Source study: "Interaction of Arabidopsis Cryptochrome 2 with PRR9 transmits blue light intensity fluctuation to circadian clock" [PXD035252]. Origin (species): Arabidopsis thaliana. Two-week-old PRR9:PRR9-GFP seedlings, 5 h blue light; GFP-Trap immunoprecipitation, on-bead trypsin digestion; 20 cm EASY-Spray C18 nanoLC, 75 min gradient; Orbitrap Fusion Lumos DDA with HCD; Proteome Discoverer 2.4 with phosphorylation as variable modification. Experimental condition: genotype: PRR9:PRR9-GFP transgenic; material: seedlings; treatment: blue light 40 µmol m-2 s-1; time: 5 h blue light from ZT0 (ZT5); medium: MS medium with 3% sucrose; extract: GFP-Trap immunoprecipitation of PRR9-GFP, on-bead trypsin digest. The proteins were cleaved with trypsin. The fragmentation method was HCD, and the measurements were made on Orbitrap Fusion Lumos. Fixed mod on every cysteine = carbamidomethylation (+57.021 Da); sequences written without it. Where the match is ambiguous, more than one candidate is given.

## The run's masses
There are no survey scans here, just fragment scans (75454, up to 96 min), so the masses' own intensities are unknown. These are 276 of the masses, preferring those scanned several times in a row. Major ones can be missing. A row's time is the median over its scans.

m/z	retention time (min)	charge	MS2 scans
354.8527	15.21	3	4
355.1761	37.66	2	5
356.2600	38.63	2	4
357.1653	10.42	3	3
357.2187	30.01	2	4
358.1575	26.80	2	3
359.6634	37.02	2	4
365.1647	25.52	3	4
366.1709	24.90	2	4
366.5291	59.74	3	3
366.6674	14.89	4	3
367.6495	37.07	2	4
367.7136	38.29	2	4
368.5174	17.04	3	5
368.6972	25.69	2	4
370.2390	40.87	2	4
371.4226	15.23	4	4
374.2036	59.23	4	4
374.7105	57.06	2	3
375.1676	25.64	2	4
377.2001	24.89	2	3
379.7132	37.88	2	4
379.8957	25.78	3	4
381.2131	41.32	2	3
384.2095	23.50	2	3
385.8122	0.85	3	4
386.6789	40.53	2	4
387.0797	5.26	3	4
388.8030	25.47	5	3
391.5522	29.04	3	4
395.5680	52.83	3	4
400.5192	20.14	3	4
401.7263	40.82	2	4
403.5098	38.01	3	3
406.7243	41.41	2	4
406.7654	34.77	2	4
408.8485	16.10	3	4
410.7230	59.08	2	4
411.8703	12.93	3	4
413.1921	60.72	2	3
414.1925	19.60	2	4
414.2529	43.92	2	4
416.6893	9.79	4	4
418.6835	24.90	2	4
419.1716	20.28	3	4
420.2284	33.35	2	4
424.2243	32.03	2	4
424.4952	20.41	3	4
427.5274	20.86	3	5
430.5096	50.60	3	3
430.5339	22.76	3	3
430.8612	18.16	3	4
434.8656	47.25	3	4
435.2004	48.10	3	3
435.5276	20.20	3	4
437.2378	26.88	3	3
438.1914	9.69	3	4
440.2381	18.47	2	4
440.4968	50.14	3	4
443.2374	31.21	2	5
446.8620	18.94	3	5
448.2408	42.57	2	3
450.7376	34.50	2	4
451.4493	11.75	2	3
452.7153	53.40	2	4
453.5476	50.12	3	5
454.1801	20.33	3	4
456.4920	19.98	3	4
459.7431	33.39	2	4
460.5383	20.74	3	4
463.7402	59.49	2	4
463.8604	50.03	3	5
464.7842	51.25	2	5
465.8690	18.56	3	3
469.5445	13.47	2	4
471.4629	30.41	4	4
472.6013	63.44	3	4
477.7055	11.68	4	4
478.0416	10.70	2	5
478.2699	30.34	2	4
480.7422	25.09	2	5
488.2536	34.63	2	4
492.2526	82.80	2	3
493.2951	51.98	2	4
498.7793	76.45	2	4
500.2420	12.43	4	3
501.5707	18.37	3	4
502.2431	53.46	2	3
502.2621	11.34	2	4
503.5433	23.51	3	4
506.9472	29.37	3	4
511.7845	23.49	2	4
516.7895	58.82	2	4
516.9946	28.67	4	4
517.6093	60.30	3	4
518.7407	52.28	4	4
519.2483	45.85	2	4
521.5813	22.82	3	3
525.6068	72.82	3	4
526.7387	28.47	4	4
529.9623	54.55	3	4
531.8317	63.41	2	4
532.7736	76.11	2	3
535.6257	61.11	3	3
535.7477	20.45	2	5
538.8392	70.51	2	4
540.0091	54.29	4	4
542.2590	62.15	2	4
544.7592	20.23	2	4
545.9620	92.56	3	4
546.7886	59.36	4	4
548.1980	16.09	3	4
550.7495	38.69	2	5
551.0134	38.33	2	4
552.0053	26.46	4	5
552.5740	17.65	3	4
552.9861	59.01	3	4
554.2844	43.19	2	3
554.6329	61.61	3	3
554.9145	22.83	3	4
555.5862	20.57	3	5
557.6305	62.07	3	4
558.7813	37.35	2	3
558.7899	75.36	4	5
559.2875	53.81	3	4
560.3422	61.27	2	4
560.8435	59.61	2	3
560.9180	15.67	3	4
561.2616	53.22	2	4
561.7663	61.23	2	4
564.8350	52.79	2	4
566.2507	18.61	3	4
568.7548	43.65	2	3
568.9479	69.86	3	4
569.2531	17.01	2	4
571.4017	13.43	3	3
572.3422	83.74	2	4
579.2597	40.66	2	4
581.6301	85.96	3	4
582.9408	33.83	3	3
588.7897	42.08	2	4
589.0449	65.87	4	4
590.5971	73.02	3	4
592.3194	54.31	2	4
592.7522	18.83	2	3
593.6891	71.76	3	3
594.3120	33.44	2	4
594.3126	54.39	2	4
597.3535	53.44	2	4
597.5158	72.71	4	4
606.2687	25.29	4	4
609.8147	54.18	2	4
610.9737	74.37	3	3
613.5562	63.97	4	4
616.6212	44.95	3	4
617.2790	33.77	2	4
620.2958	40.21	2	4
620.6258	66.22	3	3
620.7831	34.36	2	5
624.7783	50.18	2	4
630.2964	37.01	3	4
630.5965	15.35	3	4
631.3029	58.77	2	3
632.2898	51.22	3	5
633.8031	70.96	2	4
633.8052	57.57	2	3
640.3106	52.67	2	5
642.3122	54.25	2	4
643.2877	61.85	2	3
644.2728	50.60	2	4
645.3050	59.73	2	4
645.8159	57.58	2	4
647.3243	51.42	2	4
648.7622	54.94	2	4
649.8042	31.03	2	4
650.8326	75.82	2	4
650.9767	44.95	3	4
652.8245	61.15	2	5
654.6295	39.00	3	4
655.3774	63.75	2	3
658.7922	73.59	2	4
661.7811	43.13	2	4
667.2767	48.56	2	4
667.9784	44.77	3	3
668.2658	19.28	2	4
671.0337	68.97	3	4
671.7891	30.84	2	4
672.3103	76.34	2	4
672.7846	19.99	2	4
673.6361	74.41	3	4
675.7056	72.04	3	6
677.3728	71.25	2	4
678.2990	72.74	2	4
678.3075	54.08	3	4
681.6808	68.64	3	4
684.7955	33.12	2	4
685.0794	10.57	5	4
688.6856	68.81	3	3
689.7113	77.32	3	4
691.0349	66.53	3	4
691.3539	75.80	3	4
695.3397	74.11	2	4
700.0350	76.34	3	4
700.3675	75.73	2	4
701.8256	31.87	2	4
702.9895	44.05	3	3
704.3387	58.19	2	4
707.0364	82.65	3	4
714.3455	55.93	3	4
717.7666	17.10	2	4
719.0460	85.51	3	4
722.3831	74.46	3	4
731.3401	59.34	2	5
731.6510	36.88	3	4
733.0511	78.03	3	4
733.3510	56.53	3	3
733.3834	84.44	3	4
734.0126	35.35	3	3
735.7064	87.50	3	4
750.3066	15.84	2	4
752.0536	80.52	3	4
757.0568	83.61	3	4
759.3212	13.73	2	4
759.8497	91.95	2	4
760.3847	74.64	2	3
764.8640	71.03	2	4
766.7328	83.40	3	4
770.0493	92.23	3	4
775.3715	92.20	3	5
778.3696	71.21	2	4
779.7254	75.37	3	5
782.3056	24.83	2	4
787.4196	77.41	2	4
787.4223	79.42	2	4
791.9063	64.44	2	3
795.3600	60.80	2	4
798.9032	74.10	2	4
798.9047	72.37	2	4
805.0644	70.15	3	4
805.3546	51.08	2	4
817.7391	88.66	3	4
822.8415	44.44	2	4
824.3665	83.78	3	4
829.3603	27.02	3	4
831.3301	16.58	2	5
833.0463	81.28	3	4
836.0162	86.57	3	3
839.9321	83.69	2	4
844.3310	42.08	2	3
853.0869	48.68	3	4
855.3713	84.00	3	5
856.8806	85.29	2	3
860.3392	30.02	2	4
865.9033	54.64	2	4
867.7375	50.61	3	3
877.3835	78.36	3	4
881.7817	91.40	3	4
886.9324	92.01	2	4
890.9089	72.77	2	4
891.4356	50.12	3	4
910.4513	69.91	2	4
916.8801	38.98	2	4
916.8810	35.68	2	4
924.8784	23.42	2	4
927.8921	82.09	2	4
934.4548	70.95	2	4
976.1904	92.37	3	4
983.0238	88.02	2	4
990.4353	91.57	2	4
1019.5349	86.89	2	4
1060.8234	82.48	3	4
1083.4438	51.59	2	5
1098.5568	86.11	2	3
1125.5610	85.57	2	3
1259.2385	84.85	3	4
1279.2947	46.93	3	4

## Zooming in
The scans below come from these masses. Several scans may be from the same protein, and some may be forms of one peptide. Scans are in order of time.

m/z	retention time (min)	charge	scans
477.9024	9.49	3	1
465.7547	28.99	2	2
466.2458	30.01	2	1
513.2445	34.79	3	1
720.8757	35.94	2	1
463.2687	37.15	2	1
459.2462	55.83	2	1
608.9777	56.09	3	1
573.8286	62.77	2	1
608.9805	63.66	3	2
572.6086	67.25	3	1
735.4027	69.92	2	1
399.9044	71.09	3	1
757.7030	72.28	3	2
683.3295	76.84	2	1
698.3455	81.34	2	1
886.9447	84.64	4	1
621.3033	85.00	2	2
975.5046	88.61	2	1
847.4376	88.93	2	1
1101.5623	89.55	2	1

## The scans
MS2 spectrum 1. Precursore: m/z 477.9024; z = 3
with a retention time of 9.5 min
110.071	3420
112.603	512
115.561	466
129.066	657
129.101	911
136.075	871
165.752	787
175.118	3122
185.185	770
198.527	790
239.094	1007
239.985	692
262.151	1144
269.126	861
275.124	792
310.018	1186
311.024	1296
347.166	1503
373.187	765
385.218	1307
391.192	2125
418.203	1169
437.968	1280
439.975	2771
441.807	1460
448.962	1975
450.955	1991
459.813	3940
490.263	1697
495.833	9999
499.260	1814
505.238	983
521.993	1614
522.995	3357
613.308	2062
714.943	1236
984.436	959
Best candidate: RVENNSNQVESR
Certainty: 99%
Other contenders: n/a
Marked peaks: 175.12: y1, 262.15: y2, 391.19: y3, 490.26: y4, 385.22: b3, 499.26: b4, 613.31: b5

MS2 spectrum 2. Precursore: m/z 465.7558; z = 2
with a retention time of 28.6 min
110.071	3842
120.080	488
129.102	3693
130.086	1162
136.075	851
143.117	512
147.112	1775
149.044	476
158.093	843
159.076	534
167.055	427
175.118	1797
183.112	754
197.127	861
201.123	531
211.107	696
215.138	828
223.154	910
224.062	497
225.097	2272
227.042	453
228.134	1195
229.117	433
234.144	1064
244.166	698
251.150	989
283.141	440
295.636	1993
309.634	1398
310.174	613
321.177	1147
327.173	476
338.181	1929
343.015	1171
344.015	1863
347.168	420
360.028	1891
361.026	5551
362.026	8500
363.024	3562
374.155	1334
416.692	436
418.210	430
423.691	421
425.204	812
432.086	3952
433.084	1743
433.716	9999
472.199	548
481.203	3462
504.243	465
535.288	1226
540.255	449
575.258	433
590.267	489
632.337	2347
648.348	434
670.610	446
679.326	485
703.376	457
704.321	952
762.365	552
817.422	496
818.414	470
Best candidate: INAPPQYK
Certainty: 90%
Other contenders: n/a
Marked peaks: 147.11: y1, 310.17: y2, 535.29: y4, 632.34: y5, 703.38: y6, 817.42: y7, 228.13: b2, 129.10: y1-18, 130.09: y1-17, 211.11: b2-17, 136.08: imm(Y)

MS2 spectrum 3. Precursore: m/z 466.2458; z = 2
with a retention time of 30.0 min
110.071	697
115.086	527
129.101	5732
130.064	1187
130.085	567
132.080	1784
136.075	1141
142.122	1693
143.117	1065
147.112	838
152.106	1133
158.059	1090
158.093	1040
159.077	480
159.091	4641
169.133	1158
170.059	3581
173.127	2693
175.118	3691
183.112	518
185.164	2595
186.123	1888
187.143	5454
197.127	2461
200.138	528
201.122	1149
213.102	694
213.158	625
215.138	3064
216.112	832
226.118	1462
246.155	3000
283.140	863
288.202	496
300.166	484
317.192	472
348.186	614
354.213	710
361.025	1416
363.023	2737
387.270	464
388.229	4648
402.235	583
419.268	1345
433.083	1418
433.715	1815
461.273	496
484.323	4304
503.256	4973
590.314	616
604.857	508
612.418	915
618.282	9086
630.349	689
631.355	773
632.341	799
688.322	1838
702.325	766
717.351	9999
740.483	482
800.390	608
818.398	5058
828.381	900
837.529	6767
Best candidate: LTVDDAAAR
Certainty: 99%
Other contenders: n/a
Marked peaks: 175.12: y1, 246.16: y2, 317.19: y3, 388.23: y4, 503.26: y5, 618.28: y6, 717.35: y7, 818.40: y8, 215.14: b2, 158.09: y1-17, 300.17: y3-17, 800.39: y8-18, 197.13: b2-18, 187.14: a2, 173.13: int. TV-28, 183.11: int. TV-18, 201.12: int. TV
Likely also present: WADGKPQKPVLR [z=3] - 288.20: y2, 387.27: y3, 484.32: y4, 612.42: y5, 837.53: y7

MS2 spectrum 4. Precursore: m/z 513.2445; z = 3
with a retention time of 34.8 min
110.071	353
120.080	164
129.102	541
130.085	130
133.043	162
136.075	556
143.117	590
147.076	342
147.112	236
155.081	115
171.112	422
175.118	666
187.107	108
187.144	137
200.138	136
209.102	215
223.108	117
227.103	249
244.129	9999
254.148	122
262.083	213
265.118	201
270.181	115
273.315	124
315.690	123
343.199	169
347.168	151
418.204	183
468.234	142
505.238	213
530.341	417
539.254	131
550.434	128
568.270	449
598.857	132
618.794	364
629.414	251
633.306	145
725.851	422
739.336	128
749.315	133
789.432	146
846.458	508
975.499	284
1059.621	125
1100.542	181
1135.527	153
Best candidate: VAMTCEGCVGAVKR
Certainty: 90%
Other contenders: n/a
Marked peaks: 175.12: y1, 530.34: y5, 629.41: y6, 789.43: y7, 846.46: y8, 975.50: y9, 1135.53: y10, 568.27: y10^2, 618.79: y11^2, 171.11: b2, 143.12: a2, 133.04: imm(C(cam))

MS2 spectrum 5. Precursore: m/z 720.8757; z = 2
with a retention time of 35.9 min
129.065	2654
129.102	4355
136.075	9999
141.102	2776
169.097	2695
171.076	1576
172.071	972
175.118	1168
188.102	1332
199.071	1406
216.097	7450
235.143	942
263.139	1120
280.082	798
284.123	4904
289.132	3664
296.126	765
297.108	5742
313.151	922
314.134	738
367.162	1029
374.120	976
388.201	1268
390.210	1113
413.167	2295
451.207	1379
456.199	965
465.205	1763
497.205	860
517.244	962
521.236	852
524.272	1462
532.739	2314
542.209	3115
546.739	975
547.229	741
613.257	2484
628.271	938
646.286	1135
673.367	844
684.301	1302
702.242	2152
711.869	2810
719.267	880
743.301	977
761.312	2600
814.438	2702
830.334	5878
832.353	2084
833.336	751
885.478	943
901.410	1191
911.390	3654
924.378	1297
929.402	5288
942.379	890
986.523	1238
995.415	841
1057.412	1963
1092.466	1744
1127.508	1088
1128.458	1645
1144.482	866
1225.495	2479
Best candidate: QPTQTAPLVDSQR
Certainty: 90%
Other contenders: n/a
Marked peaks: 175.12: y1, 390.21: y3, 814.44: y7, 885.48: y8, 986.52: y9, 711.87: precursor-18^2
Likely also present: TNPADEECKVYD [z=2] - 216.10: b2, 297.11: y2, 313.15: b3, 524.27: y4, 684.30: y5, 942.38: y7, 1057.41: y8, 1225.50: y10

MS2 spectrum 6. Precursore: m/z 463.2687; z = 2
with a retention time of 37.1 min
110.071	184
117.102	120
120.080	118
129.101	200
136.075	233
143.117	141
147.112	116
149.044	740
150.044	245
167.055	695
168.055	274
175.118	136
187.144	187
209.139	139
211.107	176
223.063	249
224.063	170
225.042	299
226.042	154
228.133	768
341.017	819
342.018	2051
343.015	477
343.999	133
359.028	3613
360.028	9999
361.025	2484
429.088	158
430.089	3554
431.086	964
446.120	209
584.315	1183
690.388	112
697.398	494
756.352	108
Best candidate: VQIPTNPR selected as M+1
Certainty: 40%
Other contenders: other (confidence 60%)
Marked peaks: 175.12: y1, 584.32: y5, 697.40: y6, 228.13: b2, 211.11: b2-17

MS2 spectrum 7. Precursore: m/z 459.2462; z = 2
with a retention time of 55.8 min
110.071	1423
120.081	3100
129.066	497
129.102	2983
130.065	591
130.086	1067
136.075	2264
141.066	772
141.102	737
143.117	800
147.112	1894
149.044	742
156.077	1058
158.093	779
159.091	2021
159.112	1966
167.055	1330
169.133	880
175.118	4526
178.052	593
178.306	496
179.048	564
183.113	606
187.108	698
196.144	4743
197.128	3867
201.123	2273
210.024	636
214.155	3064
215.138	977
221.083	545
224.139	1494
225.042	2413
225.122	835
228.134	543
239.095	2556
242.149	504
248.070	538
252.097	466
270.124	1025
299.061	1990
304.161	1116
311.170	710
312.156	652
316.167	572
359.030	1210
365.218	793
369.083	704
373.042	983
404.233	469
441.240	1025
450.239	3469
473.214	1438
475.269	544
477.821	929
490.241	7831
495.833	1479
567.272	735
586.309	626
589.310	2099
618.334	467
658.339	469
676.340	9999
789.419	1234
Best candidate: QLSVWER
Certainty: 99%
Other contenders: n/a
Marked peaks: 175.12: y1, 304.16: y2, 490.24: y3, 589.31: y4, 676.34: y5, 789.42: y6, 242.15: b2, 158.09: y1-17, 473.21: y3-17, 224.14: b2-18, 225.12: b2-17, 311.17: b3-18, 312.16: b3-17, 214.16: a2, 450.24: precursor-18^2, 159.11: int. SV-28, 183.11: int. LS-18, 187.11: int. SV, 201.12: int. LS, 159.09: imm(W)

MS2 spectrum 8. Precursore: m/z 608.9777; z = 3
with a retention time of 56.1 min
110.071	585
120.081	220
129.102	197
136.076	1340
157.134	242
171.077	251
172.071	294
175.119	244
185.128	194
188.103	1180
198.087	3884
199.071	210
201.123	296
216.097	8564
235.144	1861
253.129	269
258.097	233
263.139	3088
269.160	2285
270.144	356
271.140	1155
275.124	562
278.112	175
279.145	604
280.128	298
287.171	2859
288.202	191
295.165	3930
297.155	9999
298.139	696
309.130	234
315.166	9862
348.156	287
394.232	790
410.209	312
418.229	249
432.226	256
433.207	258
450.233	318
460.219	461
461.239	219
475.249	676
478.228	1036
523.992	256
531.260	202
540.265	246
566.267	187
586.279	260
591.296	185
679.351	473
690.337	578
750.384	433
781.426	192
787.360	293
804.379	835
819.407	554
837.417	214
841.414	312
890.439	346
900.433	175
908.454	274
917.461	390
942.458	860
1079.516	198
Best candidate: NGHLSGLASALNSQGPSSK
Certainty: 90%
Other contenders: n/a
Marked peaks: 418.23: y4, 475.25: y5, 690.34: y7, 804.38: y8, 917.46: y9, 172.07: b2, 309.13: b3, 566.27: b6, 679.35: b7, 750.38: b8, 837.42: b9, 908.45: b10, 129.10: y1-18, 586.28: y6-17, 787.36: y8-17, 900.43: y9-17, 450.23: y9-18^2, 275.12: b6-17^2, 819.41: b9-18, 410.21: b9-18^2, 890.44: b10-18, 110.07: imm(H)

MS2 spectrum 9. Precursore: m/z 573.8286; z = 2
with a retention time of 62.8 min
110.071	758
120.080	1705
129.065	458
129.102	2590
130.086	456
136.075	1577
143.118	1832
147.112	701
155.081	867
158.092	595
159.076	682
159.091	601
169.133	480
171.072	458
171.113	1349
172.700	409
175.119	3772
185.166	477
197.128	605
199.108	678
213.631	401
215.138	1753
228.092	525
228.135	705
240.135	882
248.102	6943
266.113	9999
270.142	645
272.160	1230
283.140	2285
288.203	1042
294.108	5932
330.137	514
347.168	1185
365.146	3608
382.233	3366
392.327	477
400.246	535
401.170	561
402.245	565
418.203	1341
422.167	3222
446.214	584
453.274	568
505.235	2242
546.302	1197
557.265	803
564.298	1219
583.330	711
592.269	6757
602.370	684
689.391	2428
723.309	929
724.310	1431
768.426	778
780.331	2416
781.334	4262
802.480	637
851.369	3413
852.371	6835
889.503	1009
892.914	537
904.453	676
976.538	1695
Best candidate: VASSLSSIGIGR
Certainty: 45%
Other contenders: VASSLSSLGIGR (confidence 45%)
Marked peaks for the leading candidate: 175.12: y1, 402.25: y4, 602.37: y6, 689.39: y7, 802.48: y8, 889.50: y9, 976.54: y10, 171.11: b2, 158.09: y1-17, 240.14: b3-18, 143.12: a2

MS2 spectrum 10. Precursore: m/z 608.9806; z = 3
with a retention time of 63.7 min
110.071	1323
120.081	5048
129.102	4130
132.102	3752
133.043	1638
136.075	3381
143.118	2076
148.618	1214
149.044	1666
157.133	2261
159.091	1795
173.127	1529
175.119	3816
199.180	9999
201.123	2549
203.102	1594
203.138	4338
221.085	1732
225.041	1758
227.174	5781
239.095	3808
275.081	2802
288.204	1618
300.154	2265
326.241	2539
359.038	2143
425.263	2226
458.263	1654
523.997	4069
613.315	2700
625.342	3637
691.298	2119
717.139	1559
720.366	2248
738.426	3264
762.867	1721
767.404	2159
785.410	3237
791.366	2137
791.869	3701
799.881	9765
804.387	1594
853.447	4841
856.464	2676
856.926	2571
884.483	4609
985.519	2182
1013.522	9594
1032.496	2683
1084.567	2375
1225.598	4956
Best candidate: IICNVDEKDIAEHLR
Certainty: 99%
Other contenders: n/a
Marked peaks: 175.12: y1, 288.20: y2, 425.26: y3, 625.34: y5, 738.43: y6, 853.45: y7, 1225.60: y10, 613.32: y10^2, 799.88: y13^2, 227.17: b2, 791.37: y13-17^2, 199.18: a2, 300.15: int. DIA, 110.07: imm(H), 133.04: imm(C(cam)), 791.87: y13-17^2+i

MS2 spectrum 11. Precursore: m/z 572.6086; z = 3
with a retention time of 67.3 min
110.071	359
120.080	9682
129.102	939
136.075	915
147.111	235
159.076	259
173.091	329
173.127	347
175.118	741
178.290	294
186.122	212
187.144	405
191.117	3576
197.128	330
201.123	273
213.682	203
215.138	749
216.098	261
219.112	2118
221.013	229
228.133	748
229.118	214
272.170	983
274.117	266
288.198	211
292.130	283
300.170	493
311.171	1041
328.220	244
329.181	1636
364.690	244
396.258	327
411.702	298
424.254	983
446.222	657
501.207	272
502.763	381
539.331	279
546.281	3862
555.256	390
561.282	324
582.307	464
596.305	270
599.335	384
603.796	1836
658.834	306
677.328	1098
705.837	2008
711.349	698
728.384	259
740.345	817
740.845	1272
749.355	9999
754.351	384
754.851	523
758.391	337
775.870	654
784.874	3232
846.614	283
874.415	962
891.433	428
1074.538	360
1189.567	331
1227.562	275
Best candidate: FASGFDSLYENGRPR
Certainty: 99%
Other contenders: n/a
Marked peaks: 175.12: y1, 272.17: y2, 599.34: y5, 300.17: y5^2, 728.38: y6, 364.69: y6^2, 891.43: y7, 446.22: y7^2, 502.76: y8^2, 546.28: y9^2, 603.80: y10^2, 677.33: y11^2, 705.84: y12^2, 749.36: y13^2, 784.87: y14^2, 219.11: b2, 582.31: y5-17, 711.35: y6-17, 874.42: y7-17, 1074.54: y9-17, 1189.57: y10-17, 740.35: y13-18^2, 740.85: y13-17^2, 775.87: y14-18^2, 191.12: a2, 159.08: int. AS, 173.13: int. SL-28, 201.12: int. SL, 216.10: int. ASG, 274.12: int. SGF-18, 292.13: int. SGF, 120.08: imm(F), 136.08: imm(Y)

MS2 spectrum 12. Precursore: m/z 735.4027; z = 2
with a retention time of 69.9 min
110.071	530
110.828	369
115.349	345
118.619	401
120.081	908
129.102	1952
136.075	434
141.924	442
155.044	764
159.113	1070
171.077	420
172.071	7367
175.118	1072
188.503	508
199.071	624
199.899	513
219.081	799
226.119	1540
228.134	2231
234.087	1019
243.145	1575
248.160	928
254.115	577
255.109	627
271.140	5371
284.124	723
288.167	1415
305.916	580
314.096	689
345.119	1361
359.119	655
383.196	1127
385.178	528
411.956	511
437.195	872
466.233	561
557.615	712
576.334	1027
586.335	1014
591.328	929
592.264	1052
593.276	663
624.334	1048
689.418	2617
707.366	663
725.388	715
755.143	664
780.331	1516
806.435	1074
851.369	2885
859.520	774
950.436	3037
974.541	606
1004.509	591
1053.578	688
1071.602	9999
Best candidate: GNVQPDAVLQTVTK
Certainty: 99%
Other contenders: n/a
Marked peaks: 248.16: y2, 576.33: y5, 689.42: y6, 859.52: y8, 974.54: y9, 1071.60: y10, 172.07: b2, 271.14: b3, 129.10: y1-18, 591.33: y11-18^2, 155.04: b2-17, 254.12: b3-17, 1004.51: b10-18, 243.15: a3, 226.12: int. QP, 228.13: int. VQ, 284.12: int. PDA, 624.33: int. PDAVLQ

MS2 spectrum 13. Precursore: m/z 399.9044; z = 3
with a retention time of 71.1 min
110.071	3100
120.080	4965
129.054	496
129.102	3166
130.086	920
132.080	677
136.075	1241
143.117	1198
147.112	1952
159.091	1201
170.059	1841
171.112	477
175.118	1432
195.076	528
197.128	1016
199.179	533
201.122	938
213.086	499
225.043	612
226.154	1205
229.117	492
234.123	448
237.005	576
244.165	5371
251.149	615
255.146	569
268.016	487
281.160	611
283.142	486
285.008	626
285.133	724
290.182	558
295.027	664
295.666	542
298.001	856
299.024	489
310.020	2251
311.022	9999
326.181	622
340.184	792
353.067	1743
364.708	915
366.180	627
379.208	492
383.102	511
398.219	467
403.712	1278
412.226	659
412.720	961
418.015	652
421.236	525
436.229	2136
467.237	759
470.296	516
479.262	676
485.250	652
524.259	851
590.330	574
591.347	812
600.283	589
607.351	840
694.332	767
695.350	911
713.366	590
Best candidate: KLDIHFSIPK
Certainty: 99%
Other contenders: n/a
Marked peaks: 147.11: y1, 244.17: y2, 591.35: y5, 364.71: y6^2, 470.30: b4, 607.35: b5, 129.10: y1-18, 130.09: y1-17, 226.15: y2-18, 340.18: b3-17, 590.33: b5-17, 295.67: b5-17^2, 412.23: b7-18^2, 412.72: b7-17^2, 398.22: int. IHF, 479.26: int. LDIH, 485.25: int. IHFS, 110.07: imm(H), 120.08: imm(F)

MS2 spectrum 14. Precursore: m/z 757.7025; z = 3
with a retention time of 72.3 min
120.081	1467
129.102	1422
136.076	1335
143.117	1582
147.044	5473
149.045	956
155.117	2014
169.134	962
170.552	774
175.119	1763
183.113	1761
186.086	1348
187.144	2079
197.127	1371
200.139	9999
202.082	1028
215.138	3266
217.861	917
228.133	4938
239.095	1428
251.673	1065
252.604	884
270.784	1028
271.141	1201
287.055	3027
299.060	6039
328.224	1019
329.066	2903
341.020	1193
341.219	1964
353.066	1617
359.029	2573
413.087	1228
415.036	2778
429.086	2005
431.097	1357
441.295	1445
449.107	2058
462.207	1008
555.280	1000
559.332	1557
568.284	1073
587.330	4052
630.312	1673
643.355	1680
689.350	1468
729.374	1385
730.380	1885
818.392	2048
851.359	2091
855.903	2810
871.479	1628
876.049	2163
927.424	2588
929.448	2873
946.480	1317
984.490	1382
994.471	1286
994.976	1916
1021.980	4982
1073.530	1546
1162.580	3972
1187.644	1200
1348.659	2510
Best candidate: NIGQFSGFAWSEKEEEKQR selected as M+1
Certainty: 99%
Other contenders: n/a
Marked peaks: 175.12: y1, 689.35: y5, 818.39: y6, 946.48: y7, 1162.58: y9, 1348.66: y10, 929.45: y15^2, 1021.98: y17^2, 228.13: b2, 855.90: b15^2, 200.14: a2, 120.08: imm(F)

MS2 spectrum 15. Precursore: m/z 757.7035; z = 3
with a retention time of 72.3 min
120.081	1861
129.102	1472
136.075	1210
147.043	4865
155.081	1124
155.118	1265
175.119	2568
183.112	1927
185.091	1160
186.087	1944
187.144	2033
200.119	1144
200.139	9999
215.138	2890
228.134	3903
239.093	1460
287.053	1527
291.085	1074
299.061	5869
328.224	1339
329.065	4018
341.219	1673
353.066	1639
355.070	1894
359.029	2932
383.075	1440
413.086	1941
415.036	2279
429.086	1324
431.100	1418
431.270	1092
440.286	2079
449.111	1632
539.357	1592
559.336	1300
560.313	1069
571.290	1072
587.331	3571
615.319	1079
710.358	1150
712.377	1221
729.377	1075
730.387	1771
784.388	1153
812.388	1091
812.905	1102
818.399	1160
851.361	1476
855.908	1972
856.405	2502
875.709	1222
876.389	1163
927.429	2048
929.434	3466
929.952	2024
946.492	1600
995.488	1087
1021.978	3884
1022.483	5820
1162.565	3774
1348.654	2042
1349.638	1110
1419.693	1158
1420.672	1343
Best candidate: NIGQFSGFAWSEKEEEKQR selected as M+1
Certainty: 99%
Other contenders: n/a
Marked peaks: 175.12: y1, 431.27: y3, 560.31: y4, 818.40: y6, 946.49: y7, 1162.57: y9, 1348.65: y10, 1419.69: y11, 812.39: y13^2, 929.43: y15^2, 1021.98: y17^2, 228.13: b2, 200.14: a2, 120.08: imm(F), 1022.48: y17^2+i

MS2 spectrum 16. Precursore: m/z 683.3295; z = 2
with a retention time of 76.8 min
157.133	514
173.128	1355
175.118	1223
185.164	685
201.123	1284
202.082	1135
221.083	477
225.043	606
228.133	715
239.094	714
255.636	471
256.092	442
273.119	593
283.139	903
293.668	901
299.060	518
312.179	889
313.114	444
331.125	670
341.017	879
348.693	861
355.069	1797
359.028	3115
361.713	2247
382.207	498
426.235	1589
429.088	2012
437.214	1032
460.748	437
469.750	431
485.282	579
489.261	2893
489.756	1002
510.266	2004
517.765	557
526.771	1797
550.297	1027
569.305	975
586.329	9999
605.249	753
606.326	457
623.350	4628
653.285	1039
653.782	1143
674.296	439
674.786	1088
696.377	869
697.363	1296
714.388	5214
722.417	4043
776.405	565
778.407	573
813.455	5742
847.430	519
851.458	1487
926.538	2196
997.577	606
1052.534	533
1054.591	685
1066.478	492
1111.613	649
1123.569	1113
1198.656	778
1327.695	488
Best candidate: SLVDGIEEDGFGK
Certainty: 60%
Other contenders: other (confidence 40%)
Marked peaks: 1066.48: y10, 201.12: b2, 173.13: a2

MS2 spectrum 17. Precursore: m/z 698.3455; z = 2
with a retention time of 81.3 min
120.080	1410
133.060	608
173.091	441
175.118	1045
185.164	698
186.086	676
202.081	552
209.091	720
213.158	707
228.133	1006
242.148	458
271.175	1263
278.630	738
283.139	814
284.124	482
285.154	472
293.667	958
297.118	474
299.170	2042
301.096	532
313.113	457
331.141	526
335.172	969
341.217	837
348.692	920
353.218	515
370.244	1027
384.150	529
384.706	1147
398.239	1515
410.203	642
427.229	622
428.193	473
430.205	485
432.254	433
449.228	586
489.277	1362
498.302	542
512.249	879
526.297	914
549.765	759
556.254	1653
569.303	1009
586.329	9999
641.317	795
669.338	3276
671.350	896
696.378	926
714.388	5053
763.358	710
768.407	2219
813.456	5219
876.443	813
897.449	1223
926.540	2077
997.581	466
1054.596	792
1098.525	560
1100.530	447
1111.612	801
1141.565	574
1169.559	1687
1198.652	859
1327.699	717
Best candidate: DGFSLIDDTAVSR
Certainty: 90%
Other contenders: n/a
Marked peaks: 175.12: y1, 432.25: y4, 763.36: y7, 876.44: y8, 430.21: y8-17^2, 120.08: imm(F)

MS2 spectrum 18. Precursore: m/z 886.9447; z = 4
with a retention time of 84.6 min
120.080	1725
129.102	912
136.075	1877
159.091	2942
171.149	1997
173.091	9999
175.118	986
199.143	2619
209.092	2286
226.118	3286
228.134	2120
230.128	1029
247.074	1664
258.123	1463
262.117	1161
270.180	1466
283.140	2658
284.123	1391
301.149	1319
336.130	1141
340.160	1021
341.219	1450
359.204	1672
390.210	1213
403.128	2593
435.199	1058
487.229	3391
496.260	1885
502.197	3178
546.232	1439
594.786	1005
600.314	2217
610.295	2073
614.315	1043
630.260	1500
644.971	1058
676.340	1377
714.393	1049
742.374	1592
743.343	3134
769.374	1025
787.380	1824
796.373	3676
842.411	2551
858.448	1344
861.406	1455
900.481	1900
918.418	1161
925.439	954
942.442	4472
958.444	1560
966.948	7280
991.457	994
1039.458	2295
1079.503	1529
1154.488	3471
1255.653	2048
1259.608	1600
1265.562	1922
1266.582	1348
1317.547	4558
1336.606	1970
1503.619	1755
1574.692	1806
Best candidate: LSLSSLGGNAIPQFNIPNGAGTVAGEHPYGEHPSR
Certainty: 90%
Other contenders: n/a
Marked peaks: 175.12: y1, 359.20: y3, 496.26: y4, 942.44: y8, 1079.50: y9, 1265.56: y11, 1336.61: y12, 861.41: y17^2, 918.42: y18^2, 966.95: y19^2, 644.97: y19^3, 1266.58: y24^2, 900.48: b10, 958.44: y19-17^2, 228.13: int. LGG, 340.16: int. PNGA, 487.23: int. PQFN, 600.31: int. PQFNI, 120.08: imm(F), 136.08: imm(Y)
Likely also present: VVAWYDNEWGYSQR [z=2] - 199.14: b2, 270.18: b3, 390.21: y3, 610.30: y5, 796.37: y6, 1039.46: y8, 1154.49: y9, 1317.55: y10, 1503.62: y11

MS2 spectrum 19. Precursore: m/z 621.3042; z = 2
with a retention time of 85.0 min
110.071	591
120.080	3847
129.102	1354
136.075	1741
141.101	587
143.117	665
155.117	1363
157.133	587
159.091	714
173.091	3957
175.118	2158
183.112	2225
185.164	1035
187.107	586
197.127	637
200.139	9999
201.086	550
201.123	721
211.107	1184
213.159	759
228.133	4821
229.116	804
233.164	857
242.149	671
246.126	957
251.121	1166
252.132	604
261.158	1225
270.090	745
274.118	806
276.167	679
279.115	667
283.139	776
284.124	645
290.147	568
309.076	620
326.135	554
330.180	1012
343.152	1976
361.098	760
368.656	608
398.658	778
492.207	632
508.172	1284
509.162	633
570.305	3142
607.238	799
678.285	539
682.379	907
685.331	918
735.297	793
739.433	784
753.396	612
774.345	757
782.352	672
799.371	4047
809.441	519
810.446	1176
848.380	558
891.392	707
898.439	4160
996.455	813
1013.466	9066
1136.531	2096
Best candidate: NLDVNDFFTR selected as M+1
Certainty: 99%
Other contenders: n/a
Marked peaks: 175.12: y1, 276.17: y2, 570.31: y4, 685.33: y5, 799.37: y6, 898.44: y7, 1013.47: y8, 228.13: b2, 782.35: y6-17, 211.11: b2-17, 326.14: b3-17, 200.14: a2, 201.12: int. LD-28, 229.12: int. LD, 120.08: imm(F)

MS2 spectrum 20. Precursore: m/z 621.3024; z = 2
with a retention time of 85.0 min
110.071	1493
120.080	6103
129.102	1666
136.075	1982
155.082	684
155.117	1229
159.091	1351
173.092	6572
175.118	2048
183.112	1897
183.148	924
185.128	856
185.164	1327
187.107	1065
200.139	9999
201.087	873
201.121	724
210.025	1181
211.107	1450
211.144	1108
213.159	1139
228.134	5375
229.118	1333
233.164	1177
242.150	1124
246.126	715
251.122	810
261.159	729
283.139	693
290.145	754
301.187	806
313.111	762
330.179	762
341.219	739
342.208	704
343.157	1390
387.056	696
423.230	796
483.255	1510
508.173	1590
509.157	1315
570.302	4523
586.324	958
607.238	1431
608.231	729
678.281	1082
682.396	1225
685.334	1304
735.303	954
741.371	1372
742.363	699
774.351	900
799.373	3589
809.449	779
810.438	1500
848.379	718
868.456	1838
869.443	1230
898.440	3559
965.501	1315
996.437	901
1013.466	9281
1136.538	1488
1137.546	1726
Best candidate: NLDVNDFFTR selected as M+1
Certainty: 99%
Other contenders: n/a
Marked peaks: 175.12: y1, 423.23: y3, 570.30: y4, 685.33: y5, 799.37: y6, 898.44: y7, 1013.47: y8, 228.13: b2, 343.16: b3, 996.44: y8-17, 211.11: b2-17, 200.14: a2, 201.12: int. LD-28, 229.12: int. LD, 120.08: imm(F)

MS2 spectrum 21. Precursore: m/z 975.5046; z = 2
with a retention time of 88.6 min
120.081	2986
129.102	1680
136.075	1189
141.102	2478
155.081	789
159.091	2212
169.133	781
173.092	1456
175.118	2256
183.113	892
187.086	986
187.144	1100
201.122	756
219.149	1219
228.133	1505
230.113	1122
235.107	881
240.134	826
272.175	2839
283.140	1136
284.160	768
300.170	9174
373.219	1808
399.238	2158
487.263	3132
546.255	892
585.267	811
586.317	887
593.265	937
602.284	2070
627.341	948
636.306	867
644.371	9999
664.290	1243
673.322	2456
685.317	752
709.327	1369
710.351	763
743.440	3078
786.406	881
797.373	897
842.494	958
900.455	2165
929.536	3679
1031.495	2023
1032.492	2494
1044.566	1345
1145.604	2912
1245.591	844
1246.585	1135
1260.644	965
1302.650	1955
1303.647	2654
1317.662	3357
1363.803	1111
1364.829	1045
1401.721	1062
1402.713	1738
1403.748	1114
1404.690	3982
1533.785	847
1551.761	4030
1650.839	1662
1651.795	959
Best candidate: IWVFSGDTDSVVPITGTR
Certainty: 99%
Other contenders: n/a
Marked peaks: 175.12: y1, 644.37: y6, 743.44: y7, 929.54: y9, 1044.57: y10, 1145.60: y11, 1260.64: y12, 1317.66: y13, 1404.69: y14, 1551.76: y15, 1650.84: y16, 300.17: b2, 399.24: b3, 627.34: y6-17, 272.18: a2, 235.11: int. FS, 120.08: imm(F), 159.09: imm(W)

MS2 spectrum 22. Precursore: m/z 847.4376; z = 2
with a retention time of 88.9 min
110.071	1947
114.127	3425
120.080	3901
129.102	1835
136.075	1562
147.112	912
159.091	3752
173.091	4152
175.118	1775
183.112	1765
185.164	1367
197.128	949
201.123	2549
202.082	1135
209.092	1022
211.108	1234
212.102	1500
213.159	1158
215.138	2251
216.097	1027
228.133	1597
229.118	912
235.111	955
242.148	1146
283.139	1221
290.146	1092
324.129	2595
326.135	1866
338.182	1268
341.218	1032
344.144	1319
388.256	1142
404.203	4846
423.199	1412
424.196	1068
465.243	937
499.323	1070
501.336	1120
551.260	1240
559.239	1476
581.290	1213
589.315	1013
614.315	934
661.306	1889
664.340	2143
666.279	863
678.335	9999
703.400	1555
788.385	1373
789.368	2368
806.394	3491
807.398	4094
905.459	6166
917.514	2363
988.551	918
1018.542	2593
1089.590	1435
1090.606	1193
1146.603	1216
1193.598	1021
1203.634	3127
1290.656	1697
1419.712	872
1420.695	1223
Best candidate: EVDFNTATLSDILQK
Certainty: 99%
Other contenders: n/a
Marked peaks: 147.11: y1, 388.26: y3, 501.34: y4, 703.40: y6, 917.51: y8, 988.55: y9, 1203.63: y11, 229.12: b2, 344.14: b3, 1419.71: b13, 129.10: y1-18, 211.11: b2-18, 326.14: b3-18, 201.12: a2, 120.08: imm(F)

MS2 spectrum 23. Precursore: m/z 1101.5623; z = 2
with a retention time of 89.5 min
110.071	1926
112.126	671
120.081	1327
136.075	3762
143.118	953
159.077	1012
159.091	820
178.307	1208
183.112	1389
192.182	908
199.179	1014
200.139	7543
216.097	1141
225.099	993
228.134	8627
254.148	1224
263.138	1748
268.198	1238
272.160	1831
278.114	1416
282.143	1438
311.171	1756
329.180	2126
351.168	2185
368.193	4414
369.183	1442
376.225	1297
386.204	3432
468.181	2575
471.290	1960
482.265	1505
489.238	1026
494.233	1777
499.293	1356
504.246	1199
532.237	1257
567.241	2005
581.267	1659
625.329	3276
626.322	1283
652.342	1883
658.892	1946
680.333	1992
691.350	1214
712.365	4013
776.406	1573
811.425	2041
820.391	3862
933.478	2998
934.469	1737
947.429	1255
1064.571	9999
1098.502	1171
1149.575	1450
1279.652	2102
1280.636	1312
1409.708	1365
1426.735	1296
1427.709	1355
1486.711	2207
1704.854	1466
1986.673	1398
Best candidate: NLTGIYNFTNPGVVSHNEIL
Certainty: 99%
Other contenders: n/a
Marked peaks: 625.33: y5, 712.37: y6, 811.43: y7, 1064.57: y10, 1279.65: y12, 1426.74: y13, 228.13: b2, 329.18: b3, 386.20: b4, 499.29: b5, 776.41: b7, 1409.71: y13-17, 311.17: b3-18, 368.19: b4-18, 369.18: b4-17, 482.27: b5-17, 200.14: a2, 471.29: a5, 159.08: int. TG, 216.10: int. TN, 225.10: int. SH, 254.15: int. PGV, 272.16: int. LTG, 278.11: int. YN, 468.18: int. SHNE, 494.23: int. HNEI, 110.07: imm(H), 120.08: imm(F), 136.08: imm(Y)

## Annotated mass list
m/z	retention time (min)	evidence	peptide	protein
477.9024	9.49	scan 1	RVENNSNQVESR	ML5
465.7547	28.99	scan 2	INAPPQYK	PLC2
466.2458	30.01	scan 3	LTVDDAAAR	SRC2
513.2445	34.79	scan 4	VAMTCEGCVGAVKR	ATX1
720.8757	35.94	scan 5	QPTQTAPLVDSQR	SAC3A
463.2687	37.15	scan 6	VQIPTNPR selected as M+1 (only a guess)	SAC3A, if the peptide is right
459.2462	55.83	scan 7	QLSVWER	hypothetical protein (A0A7G2FD05)
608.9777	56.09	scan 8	NGHLSGLASALNSQGPSSK	ML5
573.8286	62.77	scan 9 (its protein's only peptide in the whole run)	VASSLSSIGIGR (I or L uncertain)	AAE5 (or a close relative) (rests on one peptide)
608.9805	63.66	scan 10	IICNVDEKDIAEHLR	UBP12 (or a close relative)
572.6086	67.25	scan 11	FASGFDSLYENGRPR	ML5
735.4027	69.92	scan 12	GNVQPDAVLQTVTK	ATX1
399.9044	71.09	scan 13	KLDIHFSIPK	ML5 (or a close relative)
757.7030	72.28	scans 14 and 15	NIGQFSGFAWSEKEEEKQR selected as M+1	DEK2
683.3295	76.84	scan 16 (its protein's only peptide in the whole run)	SLVDGIEEDGFGK (uncertain)	RAN1, if the peptide is right (rests on one peptide)
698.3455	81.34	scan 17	DGFSLIDDTAVSR	ML5
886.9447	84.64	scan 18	LSLSSLGGNAIPQFNIPNGAGTVAGEHPYGEHPSR	ML5
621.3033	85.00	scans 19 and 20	NLDVNDFFTR selected as M+1	SAC3A
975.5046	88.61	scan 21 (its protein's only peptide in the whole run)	IWVFSGDTDSVVPITGTR	SCPL26 (rests on one peptide)
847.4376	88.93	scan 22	EVDFNTATLSDILQK	DEK2
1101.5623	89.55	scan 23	NLTGIYNFTNPGVVSHNEIL	NRS/ER

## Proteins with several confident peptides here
- Scans 1, 8, 11, 13, 17 and 18: 6 peptides of Protein MEI2-like 5 (ML5, Q8VWF5). These scans cover residues 50-62, 134-168, 233-242, 394-412 and 609-635 of its 800 residues. 1 of the peptides could also come from a close relative.
- Scans 4 and 12: 2 peptides of Copper transport protein ATX1 (ATX1, Q94BT9). These scans cover residues 9-22 and 46-59 of its 76 residues.
- Scans 5, 19 and 20: 2 peptides of SAC3 family protein A (SAC3A, F4IUY8). These scans cover residues 392-404 and 996-1005 of its 1006 residues. Scan 6 may belong here too.
- Scans 14, 15 and 22: 2 peptides of DEK domain-containing chromatin-associated protein 2 (DEK2, Q84JB7). These scans cover residues 174-192 and 442-456 of its 530 residues.